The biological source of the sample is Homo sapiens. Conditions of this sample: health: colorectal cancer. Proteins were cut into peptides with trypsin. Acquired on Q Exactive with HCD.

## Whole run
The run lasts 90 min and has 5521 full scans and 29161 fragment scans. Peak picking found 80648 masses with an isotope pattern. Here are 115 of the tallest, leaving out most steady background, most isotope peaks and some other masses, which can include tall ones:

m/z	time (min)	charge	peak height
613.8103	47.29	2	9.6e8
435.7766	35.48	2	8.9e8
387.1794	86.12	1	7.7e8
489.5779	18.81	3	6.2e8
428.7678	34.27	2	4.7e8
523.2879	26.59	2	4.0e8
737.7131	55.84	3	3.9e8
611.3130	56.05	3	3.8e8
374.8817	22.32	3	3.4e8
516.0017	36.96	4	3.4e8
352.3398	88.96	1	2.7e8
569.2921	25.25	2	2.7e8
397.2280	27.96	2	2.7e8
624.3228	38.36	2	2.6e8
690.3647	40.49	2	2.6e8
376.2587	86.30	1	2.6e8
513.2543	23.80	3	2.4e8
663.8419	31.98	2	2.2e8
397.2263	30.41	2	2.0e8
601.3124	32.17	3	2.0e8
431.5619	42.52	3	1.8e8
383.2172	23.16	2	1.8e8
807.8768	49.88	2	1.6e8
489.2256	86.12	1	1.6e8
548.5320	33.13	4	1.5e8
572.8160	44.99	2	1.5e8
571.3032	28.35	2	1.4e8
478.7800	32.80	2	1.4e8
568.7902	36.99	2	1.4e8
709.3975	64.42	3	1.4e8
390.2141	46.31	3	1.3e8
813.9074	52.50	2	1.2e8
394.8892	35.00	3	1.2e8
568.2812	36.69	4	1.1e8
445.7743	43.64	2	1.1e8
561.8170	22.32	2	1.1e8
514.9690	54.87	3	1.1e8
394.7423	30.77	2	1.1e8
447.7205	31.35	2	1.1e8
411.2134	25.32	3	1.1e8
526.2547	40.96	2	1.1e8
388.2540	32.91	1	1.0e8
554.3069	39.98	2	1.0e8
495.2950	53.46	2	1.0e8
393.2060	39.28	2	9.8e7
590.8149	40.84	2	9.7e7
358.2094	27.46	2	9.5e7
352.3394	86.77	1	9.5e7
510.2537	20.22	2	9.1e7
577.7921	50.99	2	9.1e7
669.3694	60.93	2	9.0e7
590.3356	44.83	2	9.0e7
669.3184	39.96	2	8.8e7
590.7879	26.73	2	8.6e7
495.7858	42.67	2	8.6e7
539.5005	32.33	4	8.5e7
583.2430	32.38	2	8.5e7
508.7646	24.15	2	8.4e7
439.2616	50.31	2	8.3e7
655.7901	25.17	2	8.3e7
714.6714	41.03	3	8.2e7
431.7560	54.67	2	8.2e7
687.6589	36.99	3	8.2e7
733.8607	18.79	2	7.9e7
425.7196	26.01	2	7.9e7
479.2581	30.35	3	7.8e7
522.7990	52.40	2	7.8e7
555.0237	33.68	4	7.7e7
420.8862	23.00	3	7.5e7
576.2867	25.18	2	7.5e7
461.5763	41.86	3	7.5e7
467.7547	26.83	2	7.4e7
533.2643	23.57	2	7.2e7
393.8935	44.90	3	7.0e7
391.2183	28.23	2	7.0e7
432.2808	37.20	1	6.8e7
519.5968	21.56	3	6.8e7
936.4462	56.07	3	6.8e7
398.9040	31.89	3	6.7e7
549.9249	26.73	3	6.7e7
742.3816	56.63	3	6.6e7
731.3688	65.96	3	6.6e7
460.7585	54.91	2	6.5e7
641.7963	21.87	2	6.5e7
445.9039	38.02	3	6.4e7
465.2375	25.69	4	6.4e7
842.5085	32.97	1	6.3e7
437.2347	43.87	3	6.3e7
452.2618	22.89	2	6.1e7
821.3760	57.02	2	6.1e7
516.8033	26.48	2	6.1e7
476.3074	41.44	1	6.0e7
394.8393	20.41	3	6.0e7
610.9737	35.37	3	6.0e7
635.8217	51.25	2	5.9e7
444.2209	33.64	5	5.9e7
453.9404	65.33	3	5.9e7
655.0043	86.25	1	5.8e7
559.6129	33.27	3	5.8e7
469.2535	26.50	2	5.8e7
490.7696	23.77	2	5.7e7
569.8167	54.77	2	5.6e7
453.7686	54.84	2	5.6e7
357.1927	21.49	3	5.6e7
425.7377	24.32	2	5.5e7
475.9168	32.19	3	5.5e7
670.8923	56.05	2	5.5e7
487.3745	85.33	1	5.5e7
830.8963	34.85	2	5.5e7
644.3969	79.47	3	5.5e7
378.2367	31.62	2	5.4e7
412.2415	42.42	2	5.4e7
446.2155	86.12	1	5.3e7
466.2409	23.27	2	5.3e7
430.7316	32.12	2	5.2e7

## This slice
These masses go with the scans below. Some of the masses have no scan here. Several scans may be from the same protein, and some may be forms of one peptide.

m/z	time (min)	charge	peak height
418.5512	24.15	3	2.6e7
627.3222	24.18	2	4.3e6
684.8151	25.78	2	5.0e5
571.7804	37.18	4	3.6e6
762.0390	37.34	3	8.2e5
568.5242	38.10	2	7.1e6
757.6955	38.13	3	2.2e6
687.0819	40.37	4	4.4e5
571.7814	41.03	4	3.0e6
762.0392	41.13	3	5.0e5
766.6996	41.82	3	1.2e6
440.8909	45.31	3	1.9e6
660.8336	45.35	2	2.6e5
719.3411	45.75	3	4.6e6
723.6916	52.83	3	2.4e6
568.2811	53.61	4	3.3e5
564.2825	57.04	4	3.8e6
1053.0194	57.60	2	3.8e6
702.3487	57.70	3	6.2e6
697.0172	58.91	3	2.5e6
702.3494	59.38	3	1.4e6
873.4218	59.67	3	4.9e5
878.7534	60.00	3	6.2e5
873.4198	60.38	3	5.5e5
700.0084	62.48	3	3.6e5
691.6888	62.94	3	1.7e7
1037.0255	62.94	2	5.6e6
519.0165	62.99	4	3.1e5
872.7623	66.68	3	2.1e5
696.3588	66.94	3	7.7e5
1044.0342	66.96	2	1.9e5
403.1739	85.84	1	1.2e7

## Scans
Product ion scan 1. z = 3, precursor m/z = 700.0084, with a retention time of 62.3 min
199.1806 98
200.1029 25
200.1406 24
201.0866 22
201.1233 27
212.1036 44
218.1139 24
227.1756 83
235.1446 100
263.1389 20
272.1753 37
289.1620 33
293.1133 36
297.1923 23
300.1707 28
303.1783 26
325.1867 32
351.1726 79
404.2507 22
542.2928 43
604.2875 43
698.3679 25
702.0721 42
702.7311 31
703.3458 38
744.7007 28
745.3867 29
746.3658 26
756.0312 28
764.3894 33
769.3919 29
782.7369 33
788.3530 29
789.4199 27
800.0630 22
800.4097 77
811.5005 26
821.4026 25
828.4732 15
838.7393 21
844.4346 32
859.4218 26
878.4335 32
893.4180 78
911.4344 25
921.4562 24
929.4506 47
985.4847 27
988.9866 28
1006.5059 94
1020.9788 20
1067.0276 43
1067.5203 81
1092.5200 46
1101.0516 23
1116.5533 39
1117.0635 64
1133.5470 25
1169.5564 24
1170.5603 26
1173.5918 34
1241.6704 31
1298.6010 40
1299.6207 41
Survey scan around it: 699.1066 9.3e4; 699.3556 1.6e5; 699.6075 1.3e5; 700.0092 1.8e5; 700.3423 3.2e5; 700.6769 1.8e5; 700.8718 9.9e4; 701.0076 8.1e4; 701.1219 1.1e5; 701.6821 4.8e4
First choice: KQLC(cam)SFEIYEVPWENR
Confidence: near certain, 99%
Not ruled out: none
From: Cystatin-SN (CST1, P01037)
What each peak is: 289.1620 is y2; 351.1726 is y5^2; 604.2875 is y4; 746.3658 is b6-H2O; 764.3894 is b6; 800.4097 is y6; 893.4180 is b7; 911.4344 is y7-H2O; 929.4506 is y7; 1006.5059 is b8; 1092.5200 is y8; 1169.5564 is b9; 1170.5603 is b9+i; 1298.6010 is b10

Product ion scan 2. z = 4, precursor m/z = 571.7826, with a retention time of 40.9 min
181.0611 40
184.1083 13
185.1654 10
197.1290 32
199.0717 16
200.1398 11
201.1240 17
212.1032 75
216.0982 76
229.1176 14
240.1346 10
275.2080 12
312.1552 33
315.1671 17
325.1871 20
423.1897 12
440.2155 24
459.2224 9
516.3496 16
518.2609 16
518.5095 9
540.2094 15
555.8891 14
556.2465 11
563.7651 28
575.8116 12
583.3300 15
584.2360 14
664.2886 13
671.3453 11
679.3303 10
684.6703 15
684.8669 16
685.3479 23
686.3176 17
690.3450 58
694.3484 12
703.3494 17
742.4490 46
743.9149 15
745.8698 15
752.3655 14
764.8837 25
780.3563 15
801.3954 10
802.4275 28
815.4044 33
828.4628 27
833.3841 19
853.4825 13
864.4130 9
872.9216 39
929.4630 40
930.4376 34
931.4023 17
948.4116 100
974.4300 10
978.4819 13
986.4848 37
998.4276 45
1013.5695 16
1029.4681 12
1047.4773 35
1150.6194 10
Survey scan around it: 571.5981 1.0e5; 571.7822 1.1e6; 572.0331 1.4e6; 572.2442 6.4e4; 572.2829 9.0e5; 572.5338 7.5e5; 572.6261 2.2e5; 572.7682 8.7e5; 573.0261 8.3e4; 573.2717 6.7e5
First choice: SQPNLDTC(cam)AFHE(me)QPELQKK
Confidence: very likely, 90%
Not ruled out: none
From: Cystatin-SN (CST1, P01037) (or a close relative)
What each peak is: 199.0717 is b2-NH3; 216.0982 is b2; 275.2080 is y2; 325.1871 is internal PNL; 440.2155 is internal PNLD; 516.3496 is y4; 575.8116 is y9^2; 684.8669 is y11^2; 690.3450 is y17^3; 742.4490 is y6; 764.8837 is y12^2; 815.4044 is y13^2; 853.4825 is y7-NH3; 864.4130 is y14-NH3^2; 872.9216 is y14^2; 929.4630 is y15^2; 986.4848 is y16^2; 1013.5695 is y8; 1150.6194 is y9

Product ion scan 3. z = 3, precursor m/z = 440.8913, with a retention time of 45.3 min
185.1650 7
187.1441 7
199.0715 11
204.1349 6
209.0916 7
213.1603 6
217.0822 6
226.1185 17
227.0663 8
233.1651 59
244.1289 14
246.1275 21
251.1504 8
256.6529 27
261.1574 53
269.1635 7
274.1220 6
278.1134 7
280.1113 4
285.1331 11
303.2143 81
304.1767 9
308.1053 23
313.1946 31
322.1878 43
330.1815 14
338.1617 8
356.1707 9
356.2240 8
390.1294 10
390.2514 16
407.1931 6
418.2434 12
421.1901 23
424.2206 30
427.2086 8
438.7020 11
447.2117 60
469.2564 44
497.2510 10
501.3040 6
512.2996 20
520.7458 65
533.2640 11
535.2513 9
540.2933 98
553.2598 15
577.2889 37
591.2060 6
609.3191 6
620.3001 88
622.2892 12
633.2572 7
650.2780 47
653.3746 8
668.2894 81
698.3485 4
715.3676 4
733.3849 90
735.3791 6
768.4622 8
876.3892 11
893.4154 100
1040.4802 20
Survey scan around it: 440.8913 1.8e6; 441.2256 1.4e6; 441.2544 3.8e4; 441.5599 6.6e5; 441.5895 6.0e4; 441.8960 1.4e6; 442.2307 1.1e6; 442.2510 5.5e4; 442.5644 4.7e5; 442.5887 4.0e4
First choice: ALHFAIS(fo)EYNK
Confidence: very likely, 90%
Not ruled out: none
From: Cystatin-SN (CST1, P01037) (or a close relative)
What each peak is: 244.1289 is y2-NH3; 261.1574 is y2; 304.1767 is b3-H2O; 322.1878 is b3; 356.1707 is internal HFA; 407.1931 is y3-NH3; 424.2206 is y3; 469.2564 is b4; 512.2996 is a5; 535.2513 is y4-H2O; 540.2933 is b5; 553.2598 is y4; 650.2780 is y5-H2O; 653.3746 is b6; 668.2894 is y5

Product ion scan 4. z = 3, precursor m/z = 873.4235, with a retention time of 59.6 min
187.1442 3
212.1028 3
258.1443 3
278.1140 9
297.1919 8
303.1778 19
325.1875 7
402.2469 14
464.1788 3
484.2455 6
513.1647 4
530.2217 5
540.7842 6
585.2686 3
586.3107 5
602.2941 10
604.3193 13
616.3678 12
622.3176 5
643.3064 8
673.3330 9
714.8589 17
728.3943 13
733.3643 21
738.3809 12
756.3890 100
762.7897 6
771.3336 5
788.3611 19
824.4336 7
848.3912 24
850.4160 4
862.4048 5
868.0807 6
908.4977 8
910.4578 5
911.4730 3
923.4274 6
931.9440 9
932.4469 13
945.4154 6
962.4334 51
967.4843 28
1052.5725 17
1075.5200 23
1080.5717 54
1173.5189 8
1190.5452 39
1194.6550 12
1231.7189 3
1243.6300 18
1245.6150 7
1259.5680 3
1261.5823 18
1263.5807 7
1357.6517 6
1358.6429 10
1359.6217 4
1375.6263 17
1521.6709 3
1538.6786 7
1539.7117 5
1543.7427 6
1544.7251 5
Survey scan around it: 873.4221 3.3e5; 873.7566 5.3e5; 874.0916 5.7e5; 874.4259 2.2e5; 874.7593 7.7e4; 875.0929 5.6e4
First choice: EEDRIIPGGIYNADLNDEW(ox)VQR
Confidence: very likely, 90%
Not ruled out: none
From: Cystatin-SN (CST1, P01037)
What each peak is: 212.1028 is internal PGG; 278.1140 is internal YN; 303.1778 is y2; 325.1875 is internal IPGG; 402.2469 is y3; 464.1788 is internal YNAD; 484.2455 is b9^2; 530.2217 is b4; 540.7842 is b10^2; 586.3107 is y4-H2O; 602.2941 is internal PGGIYN; 604.3193 is y4; 622.3176 is b11^2; 643.3064 is b5; 714.8589 is b13^2; 728.3943 is a6; 733.3643 is y5; 738.3809 is b6-H2O; 756.3890 is b6; 848.3912 is y6; 910.4578 is b8; 923.4274 is y16-NH3^2; 931.9440 is y16^2; 932.4469 is y16^2+i; 945.4154 is y7-NH3; 962.4334 is y7; 967.4843 is b9; 1052.5725 is a10; 1075.5200 is y8; 1080.5717 is b10; 1173.5189 is y9-NH3; 1190.5452 is y9; 1243.6300 is b11; 1261.5823 is y10; 1375.6263 is y11; 1521.6709 is y12-NH3; 1538.6786 is y12; 1543.7427 is b14

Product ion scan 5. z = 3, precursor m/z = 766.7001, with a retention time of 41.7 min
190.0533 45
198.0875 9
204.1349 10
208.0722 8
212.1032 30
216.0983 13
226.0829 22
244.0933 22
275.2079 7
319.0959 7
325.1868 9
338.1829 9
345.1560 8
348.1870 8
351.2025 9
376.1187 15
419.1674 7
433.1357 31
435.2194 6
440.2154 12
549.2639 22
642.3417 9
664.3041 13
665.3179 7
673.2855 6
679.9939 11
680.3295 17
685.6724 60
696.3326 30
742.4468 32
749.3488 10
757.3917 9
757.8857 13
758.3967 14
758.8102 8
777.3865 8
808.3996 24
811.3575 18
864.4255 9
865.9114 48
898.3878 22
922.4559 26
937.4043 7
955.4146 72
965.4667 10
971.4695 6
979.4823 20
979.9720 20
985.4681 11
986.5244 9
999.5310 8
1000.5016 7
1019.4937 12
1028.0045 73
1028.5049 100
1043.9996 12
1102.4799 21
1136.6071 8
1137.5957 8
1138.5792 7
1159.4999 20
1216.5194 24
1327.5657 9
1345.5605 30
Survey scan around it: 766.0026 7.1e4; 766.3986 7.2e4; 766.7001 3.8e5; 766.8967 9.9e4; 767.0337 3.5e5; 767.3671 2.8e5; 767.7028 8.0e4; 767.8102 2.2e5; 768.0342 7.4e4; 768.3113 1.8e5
First choice: (fo)-SQPNLDTC(cam)AFHEQPELQKK
Confidence: toss-up, 45%
Not ruled out: S(fo)QPNLDTC(cam)AFHEQPELQKK, toss-up, 45%
The peaks do not settle the modification site.
From: Cystatin-SN (CST1, P01037) (or a close relative)
What each peak is (best match): 216.0983 is a2; 226.0829 is b2-H2O; 244.0933 is b2; 275.2079 is y2; 325.1868 is internal PNL; 440.2154 is internal PNLD; 642.3417 is y10^2; 685.6724 is y17^3; 742.4468 is y6; 808.3996 is y13^2; 865.9114 is y14^2; 922.4559 is y15^2; 979.4823 is y16^2; 1019.4937 is y17-NH3^2; 1028.0045 is y17^2; 1028.5049 is y17^2+i; 1136.6071 is y9

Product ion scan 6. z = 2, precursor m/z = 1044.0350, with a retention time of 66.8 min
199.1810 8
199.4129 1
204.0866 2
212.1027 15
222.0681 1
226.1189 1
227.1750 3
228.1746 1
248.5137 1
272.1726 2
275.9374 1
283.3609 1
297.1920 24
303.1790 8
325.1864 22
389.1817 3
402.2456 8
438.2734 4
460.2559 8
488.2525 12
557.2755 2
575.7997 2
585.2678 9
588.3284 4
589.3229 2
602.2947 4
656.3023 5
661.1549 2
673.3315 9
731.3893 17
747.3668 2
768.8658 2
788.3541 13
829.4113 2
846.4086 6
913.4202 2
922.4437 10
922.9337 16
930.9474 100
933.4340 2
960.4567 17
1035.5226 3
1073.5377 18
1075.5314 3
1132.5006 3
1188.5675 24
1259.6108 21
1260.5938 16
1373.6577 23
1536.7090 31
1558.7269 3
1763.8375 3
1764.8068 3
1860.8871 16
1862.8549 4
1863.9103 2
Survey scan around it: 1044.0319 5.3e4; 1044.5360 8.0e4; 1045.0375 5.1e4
First choice: IIPGGIYNADLNDE(me)WVQR
Confidence: very likely, 90%
Not ruled out: none
From: Cystatin-SN (CST1, P01037)
What each peak is: 199.1810 is a2; 212.1027 is internal PGG; 227.1750 is b2; 303.1790 is y2; 325.1864 is internal IPGG; 402.2456 is y3; 438.2734 is b5; 488.2525 is internal PGGIY; 557.2755 is internal E(me)WVQ; 588.3284 is y4; 602.2947 is internal PGGIYN; 731.3893 is y5; 768.8658 is y12^2; 846.4086 is y6; 922.4437 is y16-NH3^2; 930.9474 is y16^2; 960.4567 is y7; 1035.5226 is p-NH3^2; 1073.5377 is y8; 1188.5675 is y9; 1259.6108 is y10; 1373.6577 is y11; 1536.7090 is y12; 1763.8375 is y15; 1860.8871 is y16

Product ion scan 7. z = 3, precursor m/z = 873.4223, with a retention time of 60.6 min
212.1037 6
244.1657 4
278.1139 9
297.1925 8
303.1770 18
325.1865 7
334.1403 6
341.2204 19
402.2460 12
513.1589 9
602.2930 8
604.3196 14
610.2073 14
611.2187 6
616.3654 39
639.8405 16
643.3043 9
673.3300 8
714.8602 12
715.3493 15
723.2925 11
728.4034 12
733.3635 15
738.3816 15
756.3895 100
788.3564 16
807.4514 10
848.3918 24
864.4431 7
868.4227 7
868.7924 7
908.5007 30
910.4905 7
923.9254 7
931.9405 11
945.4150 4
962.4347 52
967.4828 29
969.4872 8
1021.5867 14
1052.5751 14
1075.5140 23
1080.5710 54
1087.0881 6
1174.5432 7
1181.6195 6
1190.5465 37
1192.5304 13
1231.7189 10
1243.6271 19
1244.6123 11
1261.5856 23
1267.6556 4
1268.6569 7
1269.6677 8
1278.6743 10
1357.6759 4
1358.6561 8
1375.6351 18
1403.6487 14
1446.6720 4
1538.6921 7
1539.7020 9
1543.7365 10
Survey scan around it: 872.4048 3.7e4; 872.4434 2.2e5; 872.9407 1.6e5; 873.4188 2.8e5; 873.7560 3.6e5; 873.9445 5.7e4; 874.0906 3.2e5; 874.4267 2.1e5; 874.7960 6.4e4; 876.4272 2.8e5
The same precursor as scan 4. Shared peaks include that scan's y6, y7, y8, y9, y10, y11, y12 and y16^2.
First choice: EEDRIIPGGIYNADLNDEW(ox)VQR
Confidence: very likely, 90%
Not ruled out: none
From: Cystatin-SN (CST1, P01037)
What each peak is: 212.1037 is internal PGG; 278.1139 is internal YN; 303.1770 is y2; 325.1865 is internal IPGG; 402.2460 is y3; 602.2930 is internal PGGIYN; 604.3196 is y4; 643.3043 is b5; 714.8602 is b13^2; 715.3493 is y5-H2O; 733.3635 is y5; 738.3816 is b6-H2O; 756.3895 is b6; 848.3918 is y6; 931.9405 is y16^2; 945.4150 is y7-NH3; 962.4347 is y7; 967.4828 is b9; 1052.5751 is a10; 1075.5140 is y8; 1080.5710 is b10; 1190.5465 is y9; 1243.6271 is b11; 1261.5856 is y10; 1357.6759 is b12; 1375.6351 is y11; 1538.6921 is y12; 1539.7020 is y12+i; 1543.7365 is b14

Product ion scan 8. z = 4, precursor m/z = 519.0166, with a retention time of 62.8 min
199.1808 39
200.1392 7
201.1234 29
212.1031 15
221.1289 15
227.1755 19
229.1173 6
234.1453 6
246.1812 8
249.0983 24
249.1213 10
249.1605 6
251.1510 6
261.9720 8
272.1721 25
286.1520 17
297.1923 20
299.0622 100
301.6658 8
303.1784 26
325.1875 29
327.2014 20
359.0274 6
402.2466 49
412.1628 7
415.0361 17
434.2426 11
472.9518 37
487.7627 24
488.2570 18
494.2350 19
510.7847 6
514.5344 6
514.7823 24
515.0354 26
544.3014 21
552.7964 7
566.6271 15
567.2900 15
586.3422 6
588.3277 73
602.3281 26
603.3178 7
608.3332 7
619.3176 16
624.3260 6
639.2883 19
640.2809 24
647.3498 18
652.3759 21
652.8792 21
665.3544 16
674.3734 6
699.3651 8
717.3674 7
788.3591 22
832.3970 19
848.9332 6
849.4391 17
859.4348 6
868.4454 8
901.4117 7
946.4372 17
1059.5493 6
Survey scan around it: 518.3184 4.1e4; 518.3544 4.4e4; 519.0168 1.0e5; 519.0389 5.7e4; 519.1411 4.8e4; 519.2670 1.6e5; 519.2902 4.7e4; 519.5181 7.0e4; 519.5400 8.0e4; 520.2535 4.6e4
Compared with scan 6, the neutral mass is about 14.02 Da lighter. Shared peaks include that scan's b2, y2, y3 and y4. Shifted by that mass: that scan's y5 to 717.3674, y6 to 832.3970, y7 to 946.4372.
First choice: IIPGGIYNADLNDEWVQR
Confidence: very likely, 90%
Not ruled out: none
From: Cystatin-SN (CST1, P01037)
What each peak is: 199.1808 is a2; 212.1031 is internal PGG; 227.1755 is b2; 286.1520 is y2-NH3; 303.1784 is y2; 325.1875 is internal IPGG; 402.2466 is y3; 588.3277 is y4; 699.3651 is y5-H2O; 717.3674 is y5; 832.3970 is y6; 946.4372 is y7

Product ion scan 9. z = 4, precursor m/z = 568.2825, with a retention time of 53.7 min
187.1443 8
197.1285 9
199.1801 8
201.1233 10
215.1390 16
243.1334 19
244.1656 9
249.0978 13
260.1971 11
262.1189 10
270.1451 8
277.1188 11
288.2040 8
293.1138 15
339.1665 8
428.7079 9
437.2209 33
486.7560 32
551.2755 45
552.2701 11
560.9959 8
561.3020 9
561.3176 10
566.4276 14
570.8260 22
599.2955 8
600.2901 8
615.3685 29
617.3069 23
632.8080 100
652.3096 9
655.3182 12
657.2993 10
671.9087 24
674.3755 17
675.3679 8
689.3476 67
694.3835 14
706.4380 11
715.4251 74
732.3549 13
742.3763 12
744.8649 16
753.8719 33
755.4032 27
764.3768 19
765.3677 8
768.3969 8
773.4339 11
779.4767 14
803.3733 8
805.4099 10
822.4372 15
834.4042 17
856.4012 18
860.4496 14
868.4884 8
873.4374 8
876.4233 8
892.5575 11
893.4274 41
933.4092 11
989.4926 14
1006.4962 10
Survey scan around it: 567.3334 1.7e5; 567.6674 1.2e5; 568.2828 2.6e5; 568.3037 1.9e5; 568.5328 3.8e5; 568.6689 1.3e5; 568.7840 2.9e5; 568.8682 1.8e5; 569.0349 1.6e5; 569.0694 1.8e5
First choice: KQLC(cam)SFEIYEVPW(ox)ENRR
Confidence: long shot, 35%
Not ruled out: none
From: Cystatin-SN (CST1, P01037), if the peptide is right
What each peak is: 197.1285 is internal VP; 215.1390 is internal EI-CO; 243.1334 is internal EI; 277.1188 is internal FE; 293.1138 is internal YE; 428.7079 is y6-NH3^2; 437.2209 is y6^2; 486.7560 is y7^2; 551.2755 is y8^2; 599.2955 is b5-H2O; 600.2901 is b5-NH3; 617.3069 is b5; 632.8080 is y9^2; 689.3476 is y10^2; 744.8649 is y11-H2O^2; 753.8719 is y11^2; 764.3768 is b6; 856.4012 is y6-NH3; 873.4374 is y6; 893.4274 is b7; 989.4926 is b8-NH3; 1006.4962 is b8

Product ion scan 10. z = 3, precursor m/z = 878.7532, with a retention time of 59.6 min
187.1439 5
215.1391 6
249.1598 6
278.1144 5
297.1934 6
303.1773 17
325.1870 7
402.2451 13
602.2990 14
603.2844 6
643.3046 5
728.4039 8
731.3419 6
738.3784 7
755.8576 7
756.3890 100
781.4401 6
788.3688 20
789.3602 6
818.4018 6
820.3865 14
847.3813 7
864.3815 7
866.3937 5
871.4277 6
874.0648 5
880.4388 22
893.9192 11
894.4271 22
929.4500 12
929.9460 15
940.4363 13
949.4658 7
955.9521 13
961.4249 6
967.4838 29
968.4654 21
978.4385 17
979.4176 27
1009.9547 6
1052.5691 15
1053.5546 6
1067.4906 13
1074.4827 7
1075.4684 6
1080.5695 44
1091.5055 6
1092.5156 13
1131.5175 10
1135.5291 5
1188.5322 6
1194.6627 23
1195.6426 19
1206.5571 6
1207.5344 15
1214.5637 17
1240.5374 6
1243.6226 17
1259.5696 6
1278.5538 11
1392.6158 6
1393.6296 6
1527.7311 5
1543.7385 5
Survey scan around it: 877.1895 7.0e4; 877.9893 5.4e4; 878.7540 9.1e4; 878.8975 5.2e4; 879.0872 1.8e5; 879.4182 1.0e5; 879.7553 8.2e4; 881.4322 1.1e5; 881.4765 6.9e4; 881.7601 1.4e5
Against scan 4, the neutral mass is about 15.99 Da heavier. The peaks in common include that scan's b5, b6, b9, b10, b11, b14, y2 and y3. Moved by the same mass: scan 4's y6 to 864.3815, y8 to 1091.5055.
First choice: EEDRIIPGGIYNADLNDEW(diox)VQR
Confidence: very likely, 90%
Not ruled out: none
From: Cystatin-SN (CST1, P01037)
What each peak is: 278.1144 is internal YN; 303.1773 is y2; 325.1870 is internal IPGG; 402.2451 is y3; 603.2844 is y4-NH3; 643.3046 is b5; 731.3419 is y5-H2O; 738.3784 is b6-H2O; 756.3890 is b6; 864.3815 is y6; 949.4658 is b9-H2O; 967.4838 is b9; 1052.5691 is a10; 1074.4827 is y8-NH3; 1080.5695 is b10; 1091.5055 is y8; 1188.5322 is y9-H2O; 1243.6226 is b11; 1259.5696 is y10-H2O; 1543.7385 is b14

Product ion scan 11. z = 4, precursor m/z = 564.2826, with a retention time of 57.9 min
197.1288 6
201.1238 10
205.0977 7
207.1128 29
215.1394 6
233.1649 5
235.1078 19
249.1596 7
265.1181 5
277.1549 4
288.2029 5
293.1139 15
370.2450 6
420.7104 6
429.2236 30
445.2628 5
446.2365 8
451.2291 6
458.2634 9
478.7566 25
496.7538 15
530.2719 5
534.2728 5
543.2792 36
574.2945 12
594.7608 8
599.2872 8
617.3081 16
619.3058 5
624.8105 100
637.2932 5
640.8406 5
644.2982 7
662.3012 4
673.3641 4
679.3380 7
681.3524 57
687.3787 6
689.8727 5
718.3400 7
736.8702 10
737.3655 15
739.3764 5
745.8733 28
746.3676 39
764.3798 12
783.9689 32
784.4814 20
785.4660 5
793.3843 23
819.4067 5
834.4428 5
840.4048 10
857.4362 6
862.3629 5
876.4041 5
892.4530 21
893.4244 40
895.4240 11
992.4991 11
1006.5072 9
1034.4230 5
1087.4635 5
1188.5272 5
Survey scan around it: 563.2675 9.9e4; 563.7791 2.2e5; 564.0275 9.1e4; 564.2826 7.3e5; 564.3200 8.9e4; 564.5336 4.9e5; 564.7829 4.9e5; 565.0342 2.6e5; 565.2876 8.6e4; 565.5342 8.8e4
Compared with scan 1, the neutral mass is about 156.10 Da heavier. Recurring here: scan 1's b6, b7 and b8. Shifted by that mass, divided by the ion's charge: that scan's y2 to 445.2628 (y3 here), y5^2 to 429.2236 (y6^2 here).
First choice: KQLC(cam)SFEIYEVPWENRR
Confidence: near certain, 99%
Not ruled out: none
From: Cystatin-SN (CST1, P01037)
What each peak is: 197.1288 is internal VP; 207.1128 is internal SF-CO; 235.1078 is internal SF; 249.1596 is internal IY-CO; 265.1181 is internal YE-CO; 277.1549 is internal IY; 293.1139 is internal YE; 370.2450 is b3; 420.7104 is y6-NH3^2; 429.2236 is y6^2; 445.2628 is y3; 478.7566 is y7^2; 530.2719 is b4; 534.2728 is y8-H2O^2; 543.2792 is y8^2; 617.3081 is b5; 624.8105 is y9^2; 681.3524 is y10^2; 736.8702 is y11-H2O^2; 737.3655 is y11-NH3^2; 745.8733 is y11^2; 746.3676 is b6-H2O; 764.3798 is b6; 819.4067 is y12^2; 840.4048 is y6-NH3; 857.4362 is y6; 893.4244 is b7; 1006.5072 is b8

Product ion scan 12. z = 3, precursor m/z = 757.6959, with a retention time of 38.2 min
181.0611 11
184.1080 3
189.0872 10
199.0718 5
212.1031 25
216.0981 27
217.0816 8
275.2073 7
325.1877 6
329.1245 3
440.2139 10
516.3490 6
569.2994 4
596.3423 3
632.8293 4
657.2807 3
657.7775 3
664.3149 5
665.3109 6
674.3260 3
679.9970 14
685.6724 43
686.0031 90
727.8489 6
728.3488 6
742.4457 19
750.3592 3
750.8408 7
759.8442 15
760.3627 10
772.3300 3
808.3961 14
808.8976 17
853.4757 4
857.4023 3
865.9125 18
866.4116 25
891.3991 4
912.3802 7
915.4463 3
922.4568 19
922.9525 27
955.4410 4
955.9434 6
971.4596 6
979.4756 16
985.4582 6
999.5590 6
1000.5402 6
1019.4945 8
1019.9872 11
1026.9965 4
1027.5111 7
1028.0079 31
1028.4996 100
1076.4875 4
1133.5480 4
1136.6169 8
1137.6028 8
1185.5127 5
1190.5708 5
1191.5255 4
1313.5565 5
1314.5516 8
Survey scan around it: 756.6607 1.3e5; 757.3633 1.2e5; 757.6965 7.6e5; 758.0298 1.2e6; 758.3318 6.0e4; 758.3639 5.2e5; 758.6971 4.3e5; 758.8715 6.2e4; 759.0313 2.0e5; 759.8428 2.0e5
Compared with scan 2, the neutral mass is about 13.04 Da lighter. Recurring here: scan 2's b2, y2, y4 and y6. Shifted by that mass, divided by the ion's charge: scan 2's y8 to 1000.5402, y9 to 1137.6028, y9^2 to 569.2994, y13^2 to 808.8976, y14^2 to 866.4116.
First choice: SQPNLDTC(cam)AFHEQ(deam)PELQKK
Confidence: very likely, 85%
Not ruled out: SQPN(deam)LDTC(cam)AFHEQPELQKK, long shot, 5%
The peaks do not settle the modification site.
From: Cystatin-SN (CST1, P01037) (or a close relative)
What each peak is (best match): 199.0718 is b2-NH3; 216.0981 is b2; 275.2073 is y2; 325.1877 is internal PNL; 440.2139 is internal PNLD; 516.3490 is y4; 569.2994 is y9^2; 596.3423 is internal PELQK; 686.0031 is y17^3; 742.4457 is y6; 808.8976 is y13^2; 853.4757 is y7-H2O; 857.4023 is y14-H2O^2; 866.4116 is y14^2; 922.9525 is y15^2; 971.4596 is y16-NH3^2; 1000.5402 is y8; 1019.4945 is y17-H2O^2; 1019.9872 is y17-NH3^2; 1028.4996 is y17^2; 1137.6028 is y9

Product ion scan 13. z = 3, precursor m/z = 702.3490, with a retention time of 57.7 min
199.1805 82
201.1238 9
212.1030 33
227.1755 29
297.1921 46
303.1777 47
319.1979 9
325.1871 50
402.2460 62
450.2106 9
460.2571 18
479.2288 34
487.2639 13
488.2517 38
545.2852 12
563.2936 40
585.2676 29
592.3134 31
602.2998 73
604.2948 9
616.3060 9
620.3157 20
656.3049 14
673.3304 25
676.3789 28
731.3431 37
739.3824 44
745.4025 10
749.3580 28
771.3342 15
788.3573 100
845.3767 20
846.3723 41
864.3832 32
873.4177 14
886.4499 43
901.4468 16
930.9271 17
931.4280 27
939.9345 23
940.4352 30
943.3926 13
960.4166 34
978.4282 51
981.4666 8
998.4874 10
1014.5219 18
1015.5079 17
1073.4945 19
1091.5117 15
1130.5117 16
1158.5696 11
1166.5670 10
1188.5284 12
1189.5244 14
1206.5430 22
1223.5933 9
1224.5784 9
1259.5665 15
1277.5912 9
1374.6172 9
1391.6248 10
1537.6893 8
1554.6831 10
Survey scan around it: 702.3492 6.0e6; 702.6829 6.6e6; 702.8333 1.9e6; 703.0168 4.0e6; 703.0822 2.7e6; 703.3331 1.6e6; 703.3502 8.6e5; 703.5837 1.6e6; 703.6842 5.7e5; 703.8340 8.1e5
Against scan 8, the neutral mass is about 31.99 Da heavier. Shared peaks include that scan's b2, y2 and y3. Moved by the same mass: that scan's y4 to 620.3157, y5 to 749.3580, y6 to 864.3832, y7 to 978.4282.
First choice: IIPGGIYNADLNDEW(diox)VQR
Confidence: very likely, 90%
Not ruled out: none
From: Cystatin-SN (CST1, P01037)
What each peak is: 199.1805 is a2; 212.1030 is internal PGG; 227.1755 is b2; 303.1777 is y2; 325.1871 is internal IPGG; 402.2460 is y3; 488.2517 is internal PGGIY; 620.3157 is y4; 731.3431 is y5-H2O; 749.3580 is y5; 846.3723 is y6-H2O; 864.3832 is y6; 930.9271 is y16-H2O^2; 931.4280 is y16-NH3^2; 939.9345 is y16^2; 940.4352 is y16^2+i; 960.4166 is y7-H2O; 978.4282 is y7; 1014.5219 is b10; 1073.4945 is y8-H2O; 1091.5117 is y8; 1188.5284 is y9-H2O; 1189.5244 is y9-H2O+i; 1206.5430 is y9; 1259.5665 is y10-H2O; 1391.6248 is y11; 1554.6831 is y12

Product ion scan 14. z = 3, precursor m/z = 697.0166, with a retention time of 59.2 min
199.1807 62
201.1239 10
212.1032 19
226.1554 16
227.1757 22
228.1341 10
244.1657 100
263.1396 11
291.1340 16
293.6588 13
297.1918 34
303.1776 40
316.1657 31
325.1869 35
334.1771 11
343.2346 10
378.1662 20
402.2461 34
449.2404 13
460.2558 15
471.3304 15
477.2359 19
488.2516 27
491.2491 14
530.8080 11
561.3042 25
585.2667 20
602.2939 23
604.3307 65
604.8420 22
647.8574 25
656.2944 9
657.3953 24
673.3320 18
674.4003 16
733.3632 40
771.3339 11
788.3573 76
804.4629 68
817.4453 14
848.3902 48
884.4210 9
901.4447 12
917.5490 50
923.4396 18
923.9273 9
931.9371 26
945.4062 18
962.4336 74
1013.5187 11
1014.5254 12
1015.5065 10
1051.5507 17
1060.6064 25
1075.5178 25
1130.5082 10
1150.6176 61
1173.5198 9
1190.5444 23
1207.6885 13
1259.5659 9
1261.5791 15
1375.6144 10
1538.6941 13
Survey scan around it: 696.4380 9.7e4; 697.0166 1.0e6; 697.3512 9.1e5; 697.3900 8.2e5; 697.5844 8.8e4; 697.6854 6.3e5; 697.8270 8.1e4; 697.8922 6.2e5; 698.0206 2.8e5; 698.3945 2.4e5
Against scan 8, this peptide measures about 15.99 Da heavier. The peaks in common include scan 8's b2, y2 and y3. Moved by the same mass: that scan's y5 to 733.3632, y6 to 848.3902, y7 to 962.4336.
First choice: IIPGGIYNADLNDEW(ox)VQR
Confidence: likely, 75%
Not ruled out: none
From: Cystatin-SN (CST1, P01037), if the peptide is right
What each peak is: 199.1807 is a2; 212.1032 is internal PGG; 227.1757 is b2; 228.1341 is internal GGI; 303.1776 is y2; 325.1869 is internal IPGG; 334.1771 is internal GIY; 402.2461 is y3; 488.2516 is internal PGGIY; 602.2939 is internal PGGIYN; 733.3632 is y5; 848.3902 is y6; 931.9371 is y16^2; 945.4062 is y7-NH3; 962.4336 is y7; 1014.5254 is b10; 1075.5178 is y8; 1173.5198 is y9-NH3; 1190.5444 is y9; 1261.5791 is y10; 1375.6144 is y11; 1538.6941 is y12

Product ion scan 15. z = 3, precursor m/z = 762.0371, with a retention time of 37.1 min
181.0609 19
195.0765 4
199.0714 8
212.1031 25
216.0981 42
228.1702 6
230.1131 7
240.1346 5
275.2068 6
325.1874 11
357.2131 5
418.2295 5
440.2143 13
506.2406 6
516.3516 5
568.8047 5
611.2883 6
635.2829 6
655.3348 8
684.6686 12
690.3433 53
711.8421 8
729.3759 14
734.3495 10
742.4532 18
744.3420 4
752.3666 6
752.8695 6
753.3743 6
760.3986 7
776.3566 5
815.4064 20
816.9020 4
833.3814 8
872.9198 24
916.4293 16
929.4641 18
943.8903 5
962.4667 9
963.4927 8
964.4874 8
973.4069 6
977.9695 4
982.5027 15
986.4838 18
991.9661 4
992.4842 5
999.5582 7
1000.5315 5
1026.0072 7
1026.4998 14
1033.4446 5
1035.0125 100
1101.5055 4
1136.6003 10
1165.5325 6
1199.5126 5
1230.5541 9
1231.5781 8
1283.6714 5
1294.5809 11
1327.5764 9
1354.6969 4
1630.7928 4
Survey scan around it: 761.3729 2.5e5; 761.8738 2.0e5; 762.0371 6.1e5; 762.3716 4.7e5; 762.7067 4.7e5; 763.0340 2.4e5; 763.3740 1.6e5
The same neutral mass as scan 2, in a different charge state, but 4 min earlier. A modification may sit on another residue here, which would move the fragments between the two sites. The peaks in common include scan 2's y2, y4, y6, y13^2, y14^2, y15^2, y16^2 and y17^3.
First choice: SQPNLDTC(pam)AFHEQPELQKK
Confidence: likely, 70%
Not ruled out: none
From: Cystatin-SN (CST1, P01037) (or a close relative), if the peptide is right
What each peak is: 199.0714 is b2-NH3; 212.1031 is internal PN; 216.0981 is b2; 275.2068 is y2; 325.1874 is internal PNL; 440.2143 is internal PNLD; 516.3516 is y4; 568.8047 is y9^2; 690.3433 is y17^3; 742.4532 is y6; 815.4064 is y13^2; 872.9198 is y14^2; 929.4641 is y15^2; 977.9695 is y16-NH3^2; 986.4838 is y16^2; 999.5582 is y8; 1026.0072 is y17-H2O^2; 1026.4998 is y17-NH3^2; 1035.0125 is y17^2; 1136.6003 is y9; 1283.6714 is y10; 1354.6969 is y11

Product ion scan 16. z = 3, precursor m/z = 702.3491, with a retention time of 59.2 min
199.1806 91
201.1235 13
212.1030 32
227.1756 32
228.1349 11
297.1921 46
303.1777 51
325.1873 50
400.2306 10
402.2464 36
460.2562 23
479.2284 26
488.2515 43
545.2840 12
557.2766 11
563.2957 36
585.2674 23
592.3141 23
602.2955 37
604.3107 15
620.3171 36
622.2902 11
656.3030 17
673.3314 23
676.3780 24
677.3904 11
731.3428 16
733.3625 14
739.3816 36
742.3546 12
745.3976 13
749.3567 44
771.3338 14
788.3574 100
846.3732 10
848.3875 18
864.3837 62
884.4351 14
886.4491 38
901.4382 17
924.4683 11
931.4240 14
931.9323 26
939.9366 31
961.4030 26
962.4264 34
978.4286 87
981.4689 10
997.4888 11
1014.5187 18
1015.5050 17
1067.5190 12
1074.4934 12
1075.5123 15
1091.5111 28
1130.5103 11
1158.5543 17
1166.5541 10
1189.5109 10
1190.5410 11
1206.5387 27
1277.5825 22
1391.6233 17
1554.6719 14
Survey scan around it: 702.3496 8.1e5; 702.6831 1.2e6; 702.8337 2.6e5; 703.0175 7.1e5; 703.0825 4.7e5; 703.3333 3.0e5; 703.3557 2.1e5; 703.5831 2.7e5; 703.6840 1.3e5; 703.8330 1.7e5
The same precursor as scan 13, but 2 min later. Recurring here: scan 13's y5, y6, y7, y8, y9, y11, y12 and y16^2.
First choice: IIPGGIYNADLNDEW(diox)VQR
Confidence: very likely, 90%
Not ruled out: none
From: Cystatin-SN (CST1, P01037)
What each peak is: 199.1806 is a2; 212.1030 is internal PGG; 227.1756 is b2; 228.1349 is internal LN; 303.1777 is y2; 325.1873 is internal IPGG; 402.2464 is y3; 488.2515 is internal PGGIY; 602.2955 is internal PGGIYN; 620.3171 is y4; 731.3428 is y5-H2O; 749.3567 is y5; 846.3732 is y6-H2O; 864.3837 is y6; 931.4240 is y16-NH3^2; 931.9323 is y16-NH3^2+i; 939.9366 is y16^2; 961.4030 is y7-NH3; 978.4286 is y7; 997.4888 is b10-NH3; 1014.5187 is b10; 1074.4934 is y8-NH3; 1091.5111 is y8; 1189.5109 is y9-NH3; 1206.5387 is y9; 1277.5825 is y10; 1391.6233 is y11; 1554.6719 is y12

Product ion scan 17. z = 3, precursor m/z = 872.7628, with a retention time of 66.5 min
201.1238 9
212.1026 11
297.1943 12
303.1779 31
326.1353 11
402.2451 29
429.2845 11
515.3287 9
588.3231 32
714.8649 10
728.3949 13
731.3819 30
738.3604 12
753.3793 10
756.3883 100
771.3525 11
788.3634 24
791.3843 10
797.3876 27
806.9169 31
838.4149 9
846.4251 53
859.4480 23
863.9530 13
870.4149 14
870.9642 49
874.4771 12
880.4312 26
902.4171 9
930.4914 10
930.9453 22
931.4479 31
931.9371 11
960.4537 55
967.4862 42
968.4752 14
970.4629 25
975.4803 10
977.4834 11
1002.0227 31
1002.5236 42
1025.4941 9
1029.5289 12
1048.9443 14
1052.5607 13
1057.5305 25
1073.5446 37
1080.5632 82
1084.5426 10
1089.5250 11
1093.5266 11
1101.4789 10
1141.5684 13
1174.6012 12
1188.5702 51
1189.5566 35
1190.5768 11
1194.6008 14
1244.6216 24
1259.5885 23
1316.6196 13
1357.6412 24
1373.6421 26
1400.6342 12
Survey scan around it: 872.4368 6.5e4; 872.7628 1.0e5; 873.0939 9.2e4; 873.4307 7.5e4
Relative to scan 6, this peptide measures about 529.21 Da heavier. The peaks in common include scan 6's y4, y5, y7, y8, y9, y10, y11 and y16^2. Shifted by that mass: that scan's b2 to 756.3883 (b6 here), b5 to 967.4862 (b9 here).
First choice: EEDRIIPGGIYNADLNDE(me)WVQR
Confidence: very likely, 90%
Not ruled out: none
From: Cystatin-SN (CST1, P01037)
What each peak is: 212.1026 is internal PGG; 303.1779 is y2; 402.2451 is y3; 588.3231 is y4; 714.8649 is b13^2; 728.3949 is a6; 731.3819 is y5; 756.3883 is b6; 930.9453 is y16^2; 931.4479 is y16^2+i; 960.4537 is y7; 967.4862 is b9; 1073.5446 is y8; 1080.5632 is b10; 1188.5702 is y9; 1259.5885 is y10; 1373.6421 is y11

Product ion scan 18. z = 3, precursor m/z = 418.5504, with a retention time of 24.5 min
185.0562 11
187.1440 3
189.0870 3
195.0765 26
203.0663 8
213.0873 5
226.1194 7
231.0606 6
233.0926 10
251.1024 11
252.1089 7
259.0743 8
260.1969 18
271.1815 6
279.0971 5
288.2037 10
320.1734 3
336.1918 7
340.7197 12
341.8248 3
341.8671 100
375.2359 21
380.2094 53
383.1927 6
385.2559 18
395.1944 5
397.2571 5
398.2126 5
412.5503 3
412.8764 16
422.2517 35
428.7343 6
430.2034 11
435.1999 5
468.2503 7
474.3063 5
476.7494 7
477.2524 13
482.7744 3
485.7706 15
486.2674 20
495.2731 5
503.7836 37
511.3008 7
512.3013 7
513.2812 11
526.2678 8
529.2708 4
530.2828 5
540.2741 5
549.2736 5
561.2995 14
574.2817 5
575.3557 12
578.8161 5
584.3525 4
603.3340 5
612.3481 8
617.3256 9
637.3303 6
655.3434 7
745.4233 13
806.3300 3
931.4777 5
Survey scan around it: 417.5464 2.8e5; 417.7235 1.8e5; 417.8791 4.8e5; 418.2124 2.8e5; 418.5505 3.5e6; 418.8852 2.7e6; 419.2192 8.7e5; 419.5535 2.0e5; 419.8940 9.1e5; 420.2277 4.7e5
First choice: DDYYRRPLR
Confidence: near certain, 99%
Not ruled out: none
From: Cystatin-SN (CST1, P01037)
What each peak is: 203.0663 is a2; 231.0606 is b2; 271.1815 is y4^2; 288.2037 is y2; 340.7197 is y5-NH3^2; 341.8671 is y7^3; 380.2094 is y8^3; 385.2559 is y3; 412.5503 is p-H2O^3; 412.8764 is p-NH3^3; 422.2517 is y6-NH3^2; 435.1999 is b6^2; 503.7836 is y7-NH3^2; 512.3013 is y7^2; 540.2741 is b8^2; 561.2995 is y8-NH3^2

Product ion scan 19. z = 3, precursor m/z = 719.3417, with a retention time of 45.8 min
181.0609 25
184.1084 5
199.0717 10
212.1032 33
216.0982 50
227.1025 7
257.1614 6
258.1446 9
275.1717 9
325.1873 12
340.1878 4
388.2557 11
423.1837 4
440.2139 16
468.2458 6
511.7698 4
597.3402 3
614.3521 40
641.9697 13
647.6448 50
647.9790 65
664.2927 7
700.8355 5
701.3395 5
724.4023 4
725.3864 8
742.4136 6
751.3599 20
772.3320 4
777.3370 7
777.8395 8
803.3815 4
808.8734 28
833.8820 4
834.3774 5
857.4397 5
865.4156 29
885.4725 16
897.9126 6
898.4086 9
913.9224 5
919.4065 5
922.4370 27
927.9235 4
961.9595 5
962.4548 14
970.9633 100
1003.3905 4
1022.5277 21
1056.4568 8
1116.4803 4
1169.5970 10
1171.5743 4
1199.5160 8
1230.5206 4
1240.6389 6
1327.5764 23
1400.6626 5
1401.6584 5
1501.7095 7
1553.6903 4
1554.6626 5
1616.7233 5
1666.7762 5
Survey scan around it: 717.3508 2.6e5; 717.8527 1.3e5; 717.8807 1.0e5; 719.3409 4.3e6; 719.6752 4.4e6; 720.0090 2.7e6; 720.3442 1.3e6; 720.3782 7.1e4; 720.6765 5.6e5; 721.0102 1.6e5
Relative to scan 2, the neutral mass is about 128.10 Da lighter. The peaks in common include that scan's b2. Shifted by that mass, divided by the ion's charge: scan 2's y4 to 388.2557 (y3 here), y6 to 614.3521 (y5 here), y8 to 885.4725 (y7 here), y9 to 1022.5277 (y8 here), y9^2 to 511.7698 (y8^2 here).
First choice: SQPNLDTC(cam)AFHE(me)QPELQK
Confidence: very likely, 90%
Not ruled out: none
From: Cystatin-SN (CST1, P01037) (or a close relative)
What each peak is: 184.1084 is internal PN-CO; 199.0717 is b2-NH3; 212.1032 is internal PN; 216.0982 is b2; 227.1025 is internal PE; 257.1614 is y2-H2O; 258.1446 is y2-NH3; 275.1717 is y2; 325.1873 is internal PNL; 340.1878 is internal PEL; 388.2557 is y3; 440.2139 is internal PNLD; 468.2458 is internal QPEL; 511.7698 is y8^2; 614.3521 is y5; 647.6448 is y16^3; 647.9790 is y16^3+i; 700.8355 is y11^2; 701.3395 is y11^2+i; 724.4023 is y6-H2O; 725.3864 is y6-NH3; 742.4136 is y6; 751.3599 is y12^2; 808.8734 is y13^2; 865.4156 is y14^2; 885.4725 is y7; 913.9224 is y15-NH3^2; 922.4370 is y15^2; 961.9595 is y16-H2O^2; 962.4548 is y16-NH3^2; 970.9633 is y16^2; 1022.5277 is y8; 1116.4803 is b10-H2O; 1169.5970 is y9; 1240.6389 is y10; 1400.6626 is y11; 1401.6584 is y11+i; 1501.7095 is y12

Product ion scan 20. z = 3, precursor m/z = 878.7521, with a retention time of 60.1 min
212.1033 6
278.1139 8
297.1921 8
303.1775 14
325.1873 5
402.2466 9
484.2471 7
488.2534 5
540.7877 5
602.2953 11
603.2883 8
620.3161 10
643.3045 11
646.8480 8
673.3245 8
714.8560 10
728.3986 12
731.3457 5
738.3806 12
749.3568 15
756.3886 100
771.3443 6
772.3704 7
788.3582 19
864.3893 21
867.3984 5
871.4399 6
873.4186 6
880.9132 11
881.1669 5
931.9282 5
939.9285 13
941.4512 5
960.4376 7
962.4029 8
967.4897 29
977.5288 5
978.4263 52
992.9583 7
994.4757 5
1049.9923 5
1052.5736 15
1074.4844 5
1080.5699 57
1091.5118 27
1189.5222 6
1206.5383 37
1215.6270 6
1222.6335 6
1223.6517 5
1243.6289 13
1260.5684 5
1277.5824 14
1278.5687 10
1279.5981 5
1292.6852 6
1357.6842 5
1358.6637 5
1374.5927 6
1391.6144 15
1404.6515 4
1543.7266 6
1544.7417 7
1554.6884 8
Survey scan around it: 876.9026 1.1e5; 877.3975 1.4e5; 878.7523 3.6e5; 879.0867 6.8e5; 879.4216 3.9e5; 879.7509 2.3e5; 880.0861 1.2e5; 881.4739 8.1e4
Same precursor as scan 10. The peaks in common include that scan's b9, b10, b11, b14, y2, y3, y6 and y8.
First choice: EEDRIIPGGIYNADLNDEW(diox)VQR
Confidence: very likely, 90%
Not ruled out: none
From: Cystatin-SN (CST1, P01037)
What each peak is: 212.1033 is internal PGG; 278.1139 is internal YN; 303.1775 is y2; 325.1873 is internal IPGG; 402.2466 is y3; 484.2471 is b9^2; 488.2534 is internal PGGIY; 540.7877 is b10^2; 602.2953 is internal PGGIYN; 603.2883 is y4-NH3; 620.3161 is y4; 643.3045 is b5; 714.8560 is b13^2; 728.3986 is a6; 731.3457 is y5-H2O; 738.3806 is b6-H2O; 749.3568 is y5; 756.3886 is b6; 772.3704 is b14^2; 864.3893 is y6; 939.9285 is y16^2; 967.4897 is b9; 978.4263 is y7; 1052.5736 is a10; 1074.4844 is y8-NH3; 1080.5699 is b10; 1091.5118 is y8; 1189.5222 is y9-NH3; 1206.5383 is y9; 1243.6289 is b11; 1277.5824 is y10; 1357.6842 is b12; 1374.5927 is y11-NH3; 1391.6144 is y11; 1543.7266 is b14; 1544.7417 is b14+i; 1554.6884 is y12

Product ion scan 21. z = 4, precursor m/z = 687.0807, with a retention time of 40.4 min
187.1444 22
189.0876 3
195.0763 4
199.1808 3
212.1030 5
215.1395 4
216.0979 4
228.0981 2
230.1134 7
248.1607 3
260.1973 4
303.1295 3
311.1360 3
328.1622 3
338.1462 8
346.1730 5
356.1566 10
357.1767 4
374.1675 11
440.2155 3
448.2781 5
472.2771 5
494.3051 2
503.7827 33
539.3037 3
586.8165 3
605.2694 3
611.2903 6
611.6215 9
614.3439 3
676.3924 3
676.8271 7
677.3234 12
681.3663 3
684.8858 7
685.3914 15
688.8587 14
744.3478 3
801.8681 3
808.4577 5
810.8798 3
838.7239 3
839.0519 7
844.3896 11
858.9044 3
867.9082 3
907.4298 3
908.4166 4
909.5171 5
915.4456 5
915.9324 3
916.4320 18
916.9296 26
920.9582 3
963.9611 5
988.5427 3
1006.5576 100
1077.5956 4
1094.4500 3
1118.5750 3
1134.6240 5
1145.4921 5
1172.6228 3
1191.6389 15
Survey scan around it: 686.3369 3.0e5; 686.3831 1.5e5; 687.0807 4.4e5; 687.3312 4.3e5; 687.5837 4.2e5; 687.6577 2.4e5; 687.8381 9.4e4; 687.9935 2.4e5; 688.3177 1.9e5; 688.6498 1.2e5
First choice: TIC(cam)TKSQPNLDTC(cam)AFHEQPELQK
Confidence: very likely, 90%
Not ruled out: none
From: Cystatin-SN (CST1, P01037) (or a close relative)
What each peak is: 187.1444 is a2; 215.1395 is b2; 346.1730 is b6^2; 614.3439 is y5; 744.3478 is y12^2; 801.8681 is y13^2; 844.3896 is y21^3; 915.4456 is y15^2; 963.9611 is y16^2

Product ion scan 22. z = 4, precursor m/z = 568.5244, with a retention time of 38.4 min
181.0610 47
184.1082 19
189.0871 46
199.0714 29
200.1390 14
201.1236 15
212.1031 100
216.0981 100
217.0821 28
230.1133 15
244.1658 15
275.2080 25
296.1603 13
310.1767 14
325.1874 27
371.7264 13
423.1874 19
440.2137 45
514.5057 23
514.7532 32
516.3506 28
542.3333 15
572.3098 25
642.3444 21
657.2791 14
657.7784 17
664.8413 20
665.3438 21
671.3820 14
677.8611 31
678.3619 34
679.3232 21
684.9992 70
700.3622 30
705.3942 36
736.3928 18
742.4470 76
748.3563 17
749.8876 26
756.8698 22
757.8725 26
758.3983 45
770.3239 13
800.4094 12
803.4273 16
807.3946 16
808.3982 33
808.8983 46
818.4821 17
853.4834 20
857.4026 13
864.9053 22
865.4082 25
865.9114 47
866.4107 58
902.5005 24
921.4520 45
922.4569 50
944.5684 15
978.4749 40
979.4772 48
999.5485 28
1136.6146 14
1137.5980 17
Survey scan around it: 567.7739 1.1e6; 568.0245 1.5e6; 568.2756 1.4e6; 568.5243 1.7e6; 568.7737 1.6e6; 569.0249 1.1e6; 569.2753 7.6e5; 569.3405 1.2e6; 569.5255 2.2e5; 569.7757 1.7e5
First choice: SQPNLDTC(cam)AFHEQPELQKK with an M+1 precursor
Confidence: toss-up, 50%
Not ruled out: SQPN(deam)LDTC(cam)AFHEQPELQKK, long shot, 25%; SQ(deam)PNLDTC(cam)AFHEQPELQKK, long shot, 15%
From: Cystatin-SN (CST1, P01037) (or a close relative)
What each peak is (best match): 199.0714 is b2-NH3; 216.0981 is b2; 275.2080 is y2; 325.1874 is internal PNL; 371.7264 is y6^2; 440.2137 is internal PNLD; 514.5057 is y17^4; 514.7532 is y17^4+i; 516.3506 is y4; 642.3444 is y10^2; 677.8611 is y11^2; 678.3619 is y11^2+i; 742.4470 is y6; 757.8725 is y12^2; 808.3982 is y13^2; 808.8983 is y13^2+i; 853.4834 is y7-NH3; 857.4026 is y14-NH3^2; 865.9114 is y14^2; 866.4107 is y14^2+i; 922.4569 is y15^2; 979.4772 is y16^2; 999.5485 is y8; 1136.6146 is y9

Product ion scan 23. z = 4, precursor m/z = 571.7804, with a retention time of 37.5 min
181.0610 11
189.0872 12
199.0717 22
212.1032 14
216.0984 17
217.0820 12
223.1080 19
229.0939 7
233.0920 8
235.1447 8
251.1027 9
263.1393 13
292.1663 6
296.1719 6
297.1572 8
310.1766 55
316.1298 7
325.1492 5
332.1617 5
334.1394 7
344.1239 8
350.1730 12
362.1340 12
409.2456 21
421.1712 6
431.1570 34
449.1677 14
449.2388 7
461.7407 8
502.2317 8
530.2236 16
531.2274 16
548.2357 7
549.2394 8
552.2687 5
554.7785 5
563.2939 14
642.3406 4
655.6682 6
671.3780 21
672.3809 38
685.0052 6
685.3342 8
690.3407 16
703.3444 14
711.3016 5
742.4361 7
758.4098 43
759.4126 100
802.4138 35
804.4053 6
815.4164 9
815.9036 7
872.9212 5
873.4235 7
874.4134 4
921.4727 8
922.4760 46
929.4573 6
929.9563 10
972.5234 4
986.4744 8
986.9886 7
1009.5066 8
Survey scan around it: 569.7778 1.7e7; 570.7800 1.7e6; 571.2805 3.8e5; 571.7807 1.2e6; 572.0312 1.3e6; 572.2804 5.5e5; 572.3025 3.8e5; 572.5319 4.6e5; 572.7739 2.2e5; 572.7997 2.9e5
First choice: SQPNLDTC(pam)AFHEQPELQKK
Confidence: long shot, 35%
Not ruled out: none
From: Cystatin-SN (CST1, P01037) (or a close relative), if the peptide is right
What each peak is: 199.0717 is b2-NH3; 216.0984 is b2; 642.3406 is y10^2; 690.3407 is y17^3; 742.4361 is y6; 815.4164 is y13^2; 872.9212 is y14^2; 873.4235 is y14^2+i; 929.4573 is y15^2; 929.9563 is y15^2+i; 986.4744 is y16^2

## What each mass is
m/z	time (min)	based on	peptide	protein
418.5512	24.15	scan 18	DDYYRRPLR	CST1
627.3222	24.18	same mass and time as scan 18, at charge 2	DDYYRRPLR	CST1
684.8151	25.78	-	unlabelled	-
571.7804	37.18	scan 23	SQPNLDTC(pam)AFHEQPELQKK (only a guess)	CST1 (or a close relative), if the peptide is right
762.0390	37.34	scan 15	SQPNLDTC(pam)AFHEQPELQKK (uncertain)	CST1 (or a close relative), if the peptide is right
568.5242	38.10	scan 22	SQPNLDTC(cam)AFHEQPELQKK with an M+1 precursor (modification uncertain)	CST1 (or a close relative)
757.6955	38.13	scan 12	SQPNLDTC(cam)AFHEQ(deam)PELQKK (site uncertain)	CST1 (or a close relative)
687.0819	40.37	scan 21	TIC(cam)TKSQPNLDTC(cam)AFHEQPELQK	CST1 (or a close relative)
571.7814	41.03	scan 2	SQPNLDTC(cam)AFHE(me)QPELQKK	CST1 (or a close relative)
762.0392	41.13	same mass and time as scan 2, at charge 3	SQPNLDTC(cam)AFHE(me)QPELQKK	CST1 (or a close relative)
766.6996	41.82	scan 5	(fo)-SQPNLDTC(cam)AFHEQPELQKK (site uncertain)	CST1 (or a close relative)
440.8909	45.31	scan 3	ALHFAIS(fo)EYNK	CST1 (or a close relative)
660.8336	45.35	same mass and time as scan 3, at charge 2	ALHFAIS(fo)EYNK	CST1 (or a close relative)
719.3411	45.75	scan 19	SQPNLDTC(cam)AFHE(me)QPELQK	CST1 (or a close relative)
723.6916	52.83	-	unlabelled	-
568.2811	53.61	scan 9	KQLC(cam)SFEIYEVPW(ox)ENRR (only a guess)	CST1, if the peptide is right
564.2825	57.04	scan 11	KQLC(cam)SFEIYEVPWENRR	CST1
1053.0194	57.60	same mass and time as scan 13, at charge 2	IIPGGIYNADLNDEW(diox)VQR	CST1
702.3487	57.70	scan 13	IIPGGIYNADLNDEW(diox)VQR	CST1
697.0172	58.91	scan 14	IIPGGIYNADLNDEW(ox)VQR (uncertain)	CST1, if the peptide is right
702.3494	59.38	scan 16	IIPGGIYNADLNDEW(diox)VQR	CST1
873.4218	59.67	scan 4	EEDRIIPGGIYNADLNDEW(ox)VQR	CST1
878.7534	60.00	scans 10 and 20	EEDRIIPGGIYNADLNDEW(diox)VQR	CST1
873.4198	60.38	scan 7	EEDRIIPGGIYNADLNDEW(ox)VQR	CST1
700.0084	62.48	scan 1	KQLC(cam)SFEIYEVPWENR	CST1
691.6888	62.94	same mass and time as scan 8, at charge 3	IIPGGIYNADLNDEWVQR	CST1
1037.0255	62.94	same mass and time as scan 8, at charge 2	IIPGGIYNADLNDEWVQR	CST1
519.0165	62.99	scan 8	IIPGGIYNADLNDEWVQR	CST1
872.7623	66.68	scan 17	EEDRIIPGGIYNADLNDE(me)WVQR	CST1
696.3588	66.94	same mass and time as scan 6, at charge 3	IIPGGIYNADLNDE(me)WVQR	CST1
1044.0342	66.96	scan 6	IIPGGIYNADLNDE(me)WVQR	CST1
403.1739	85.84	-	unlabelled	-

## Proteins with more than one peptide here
- Scans 1, 2, 3, 4, 5, 6, 7, 8, 10, 11, 12, 13, 16, 17, 18, 19, 20, 21 and 22: 9 peptides of Cystatin-SN (CST1, P01037). These scans cover residues 25-57, 61-69 and 92-131 of its 141 residues. 4 of the peptides could also come from a close relative. Scans 9, 14, 15 and 23 may belong here too.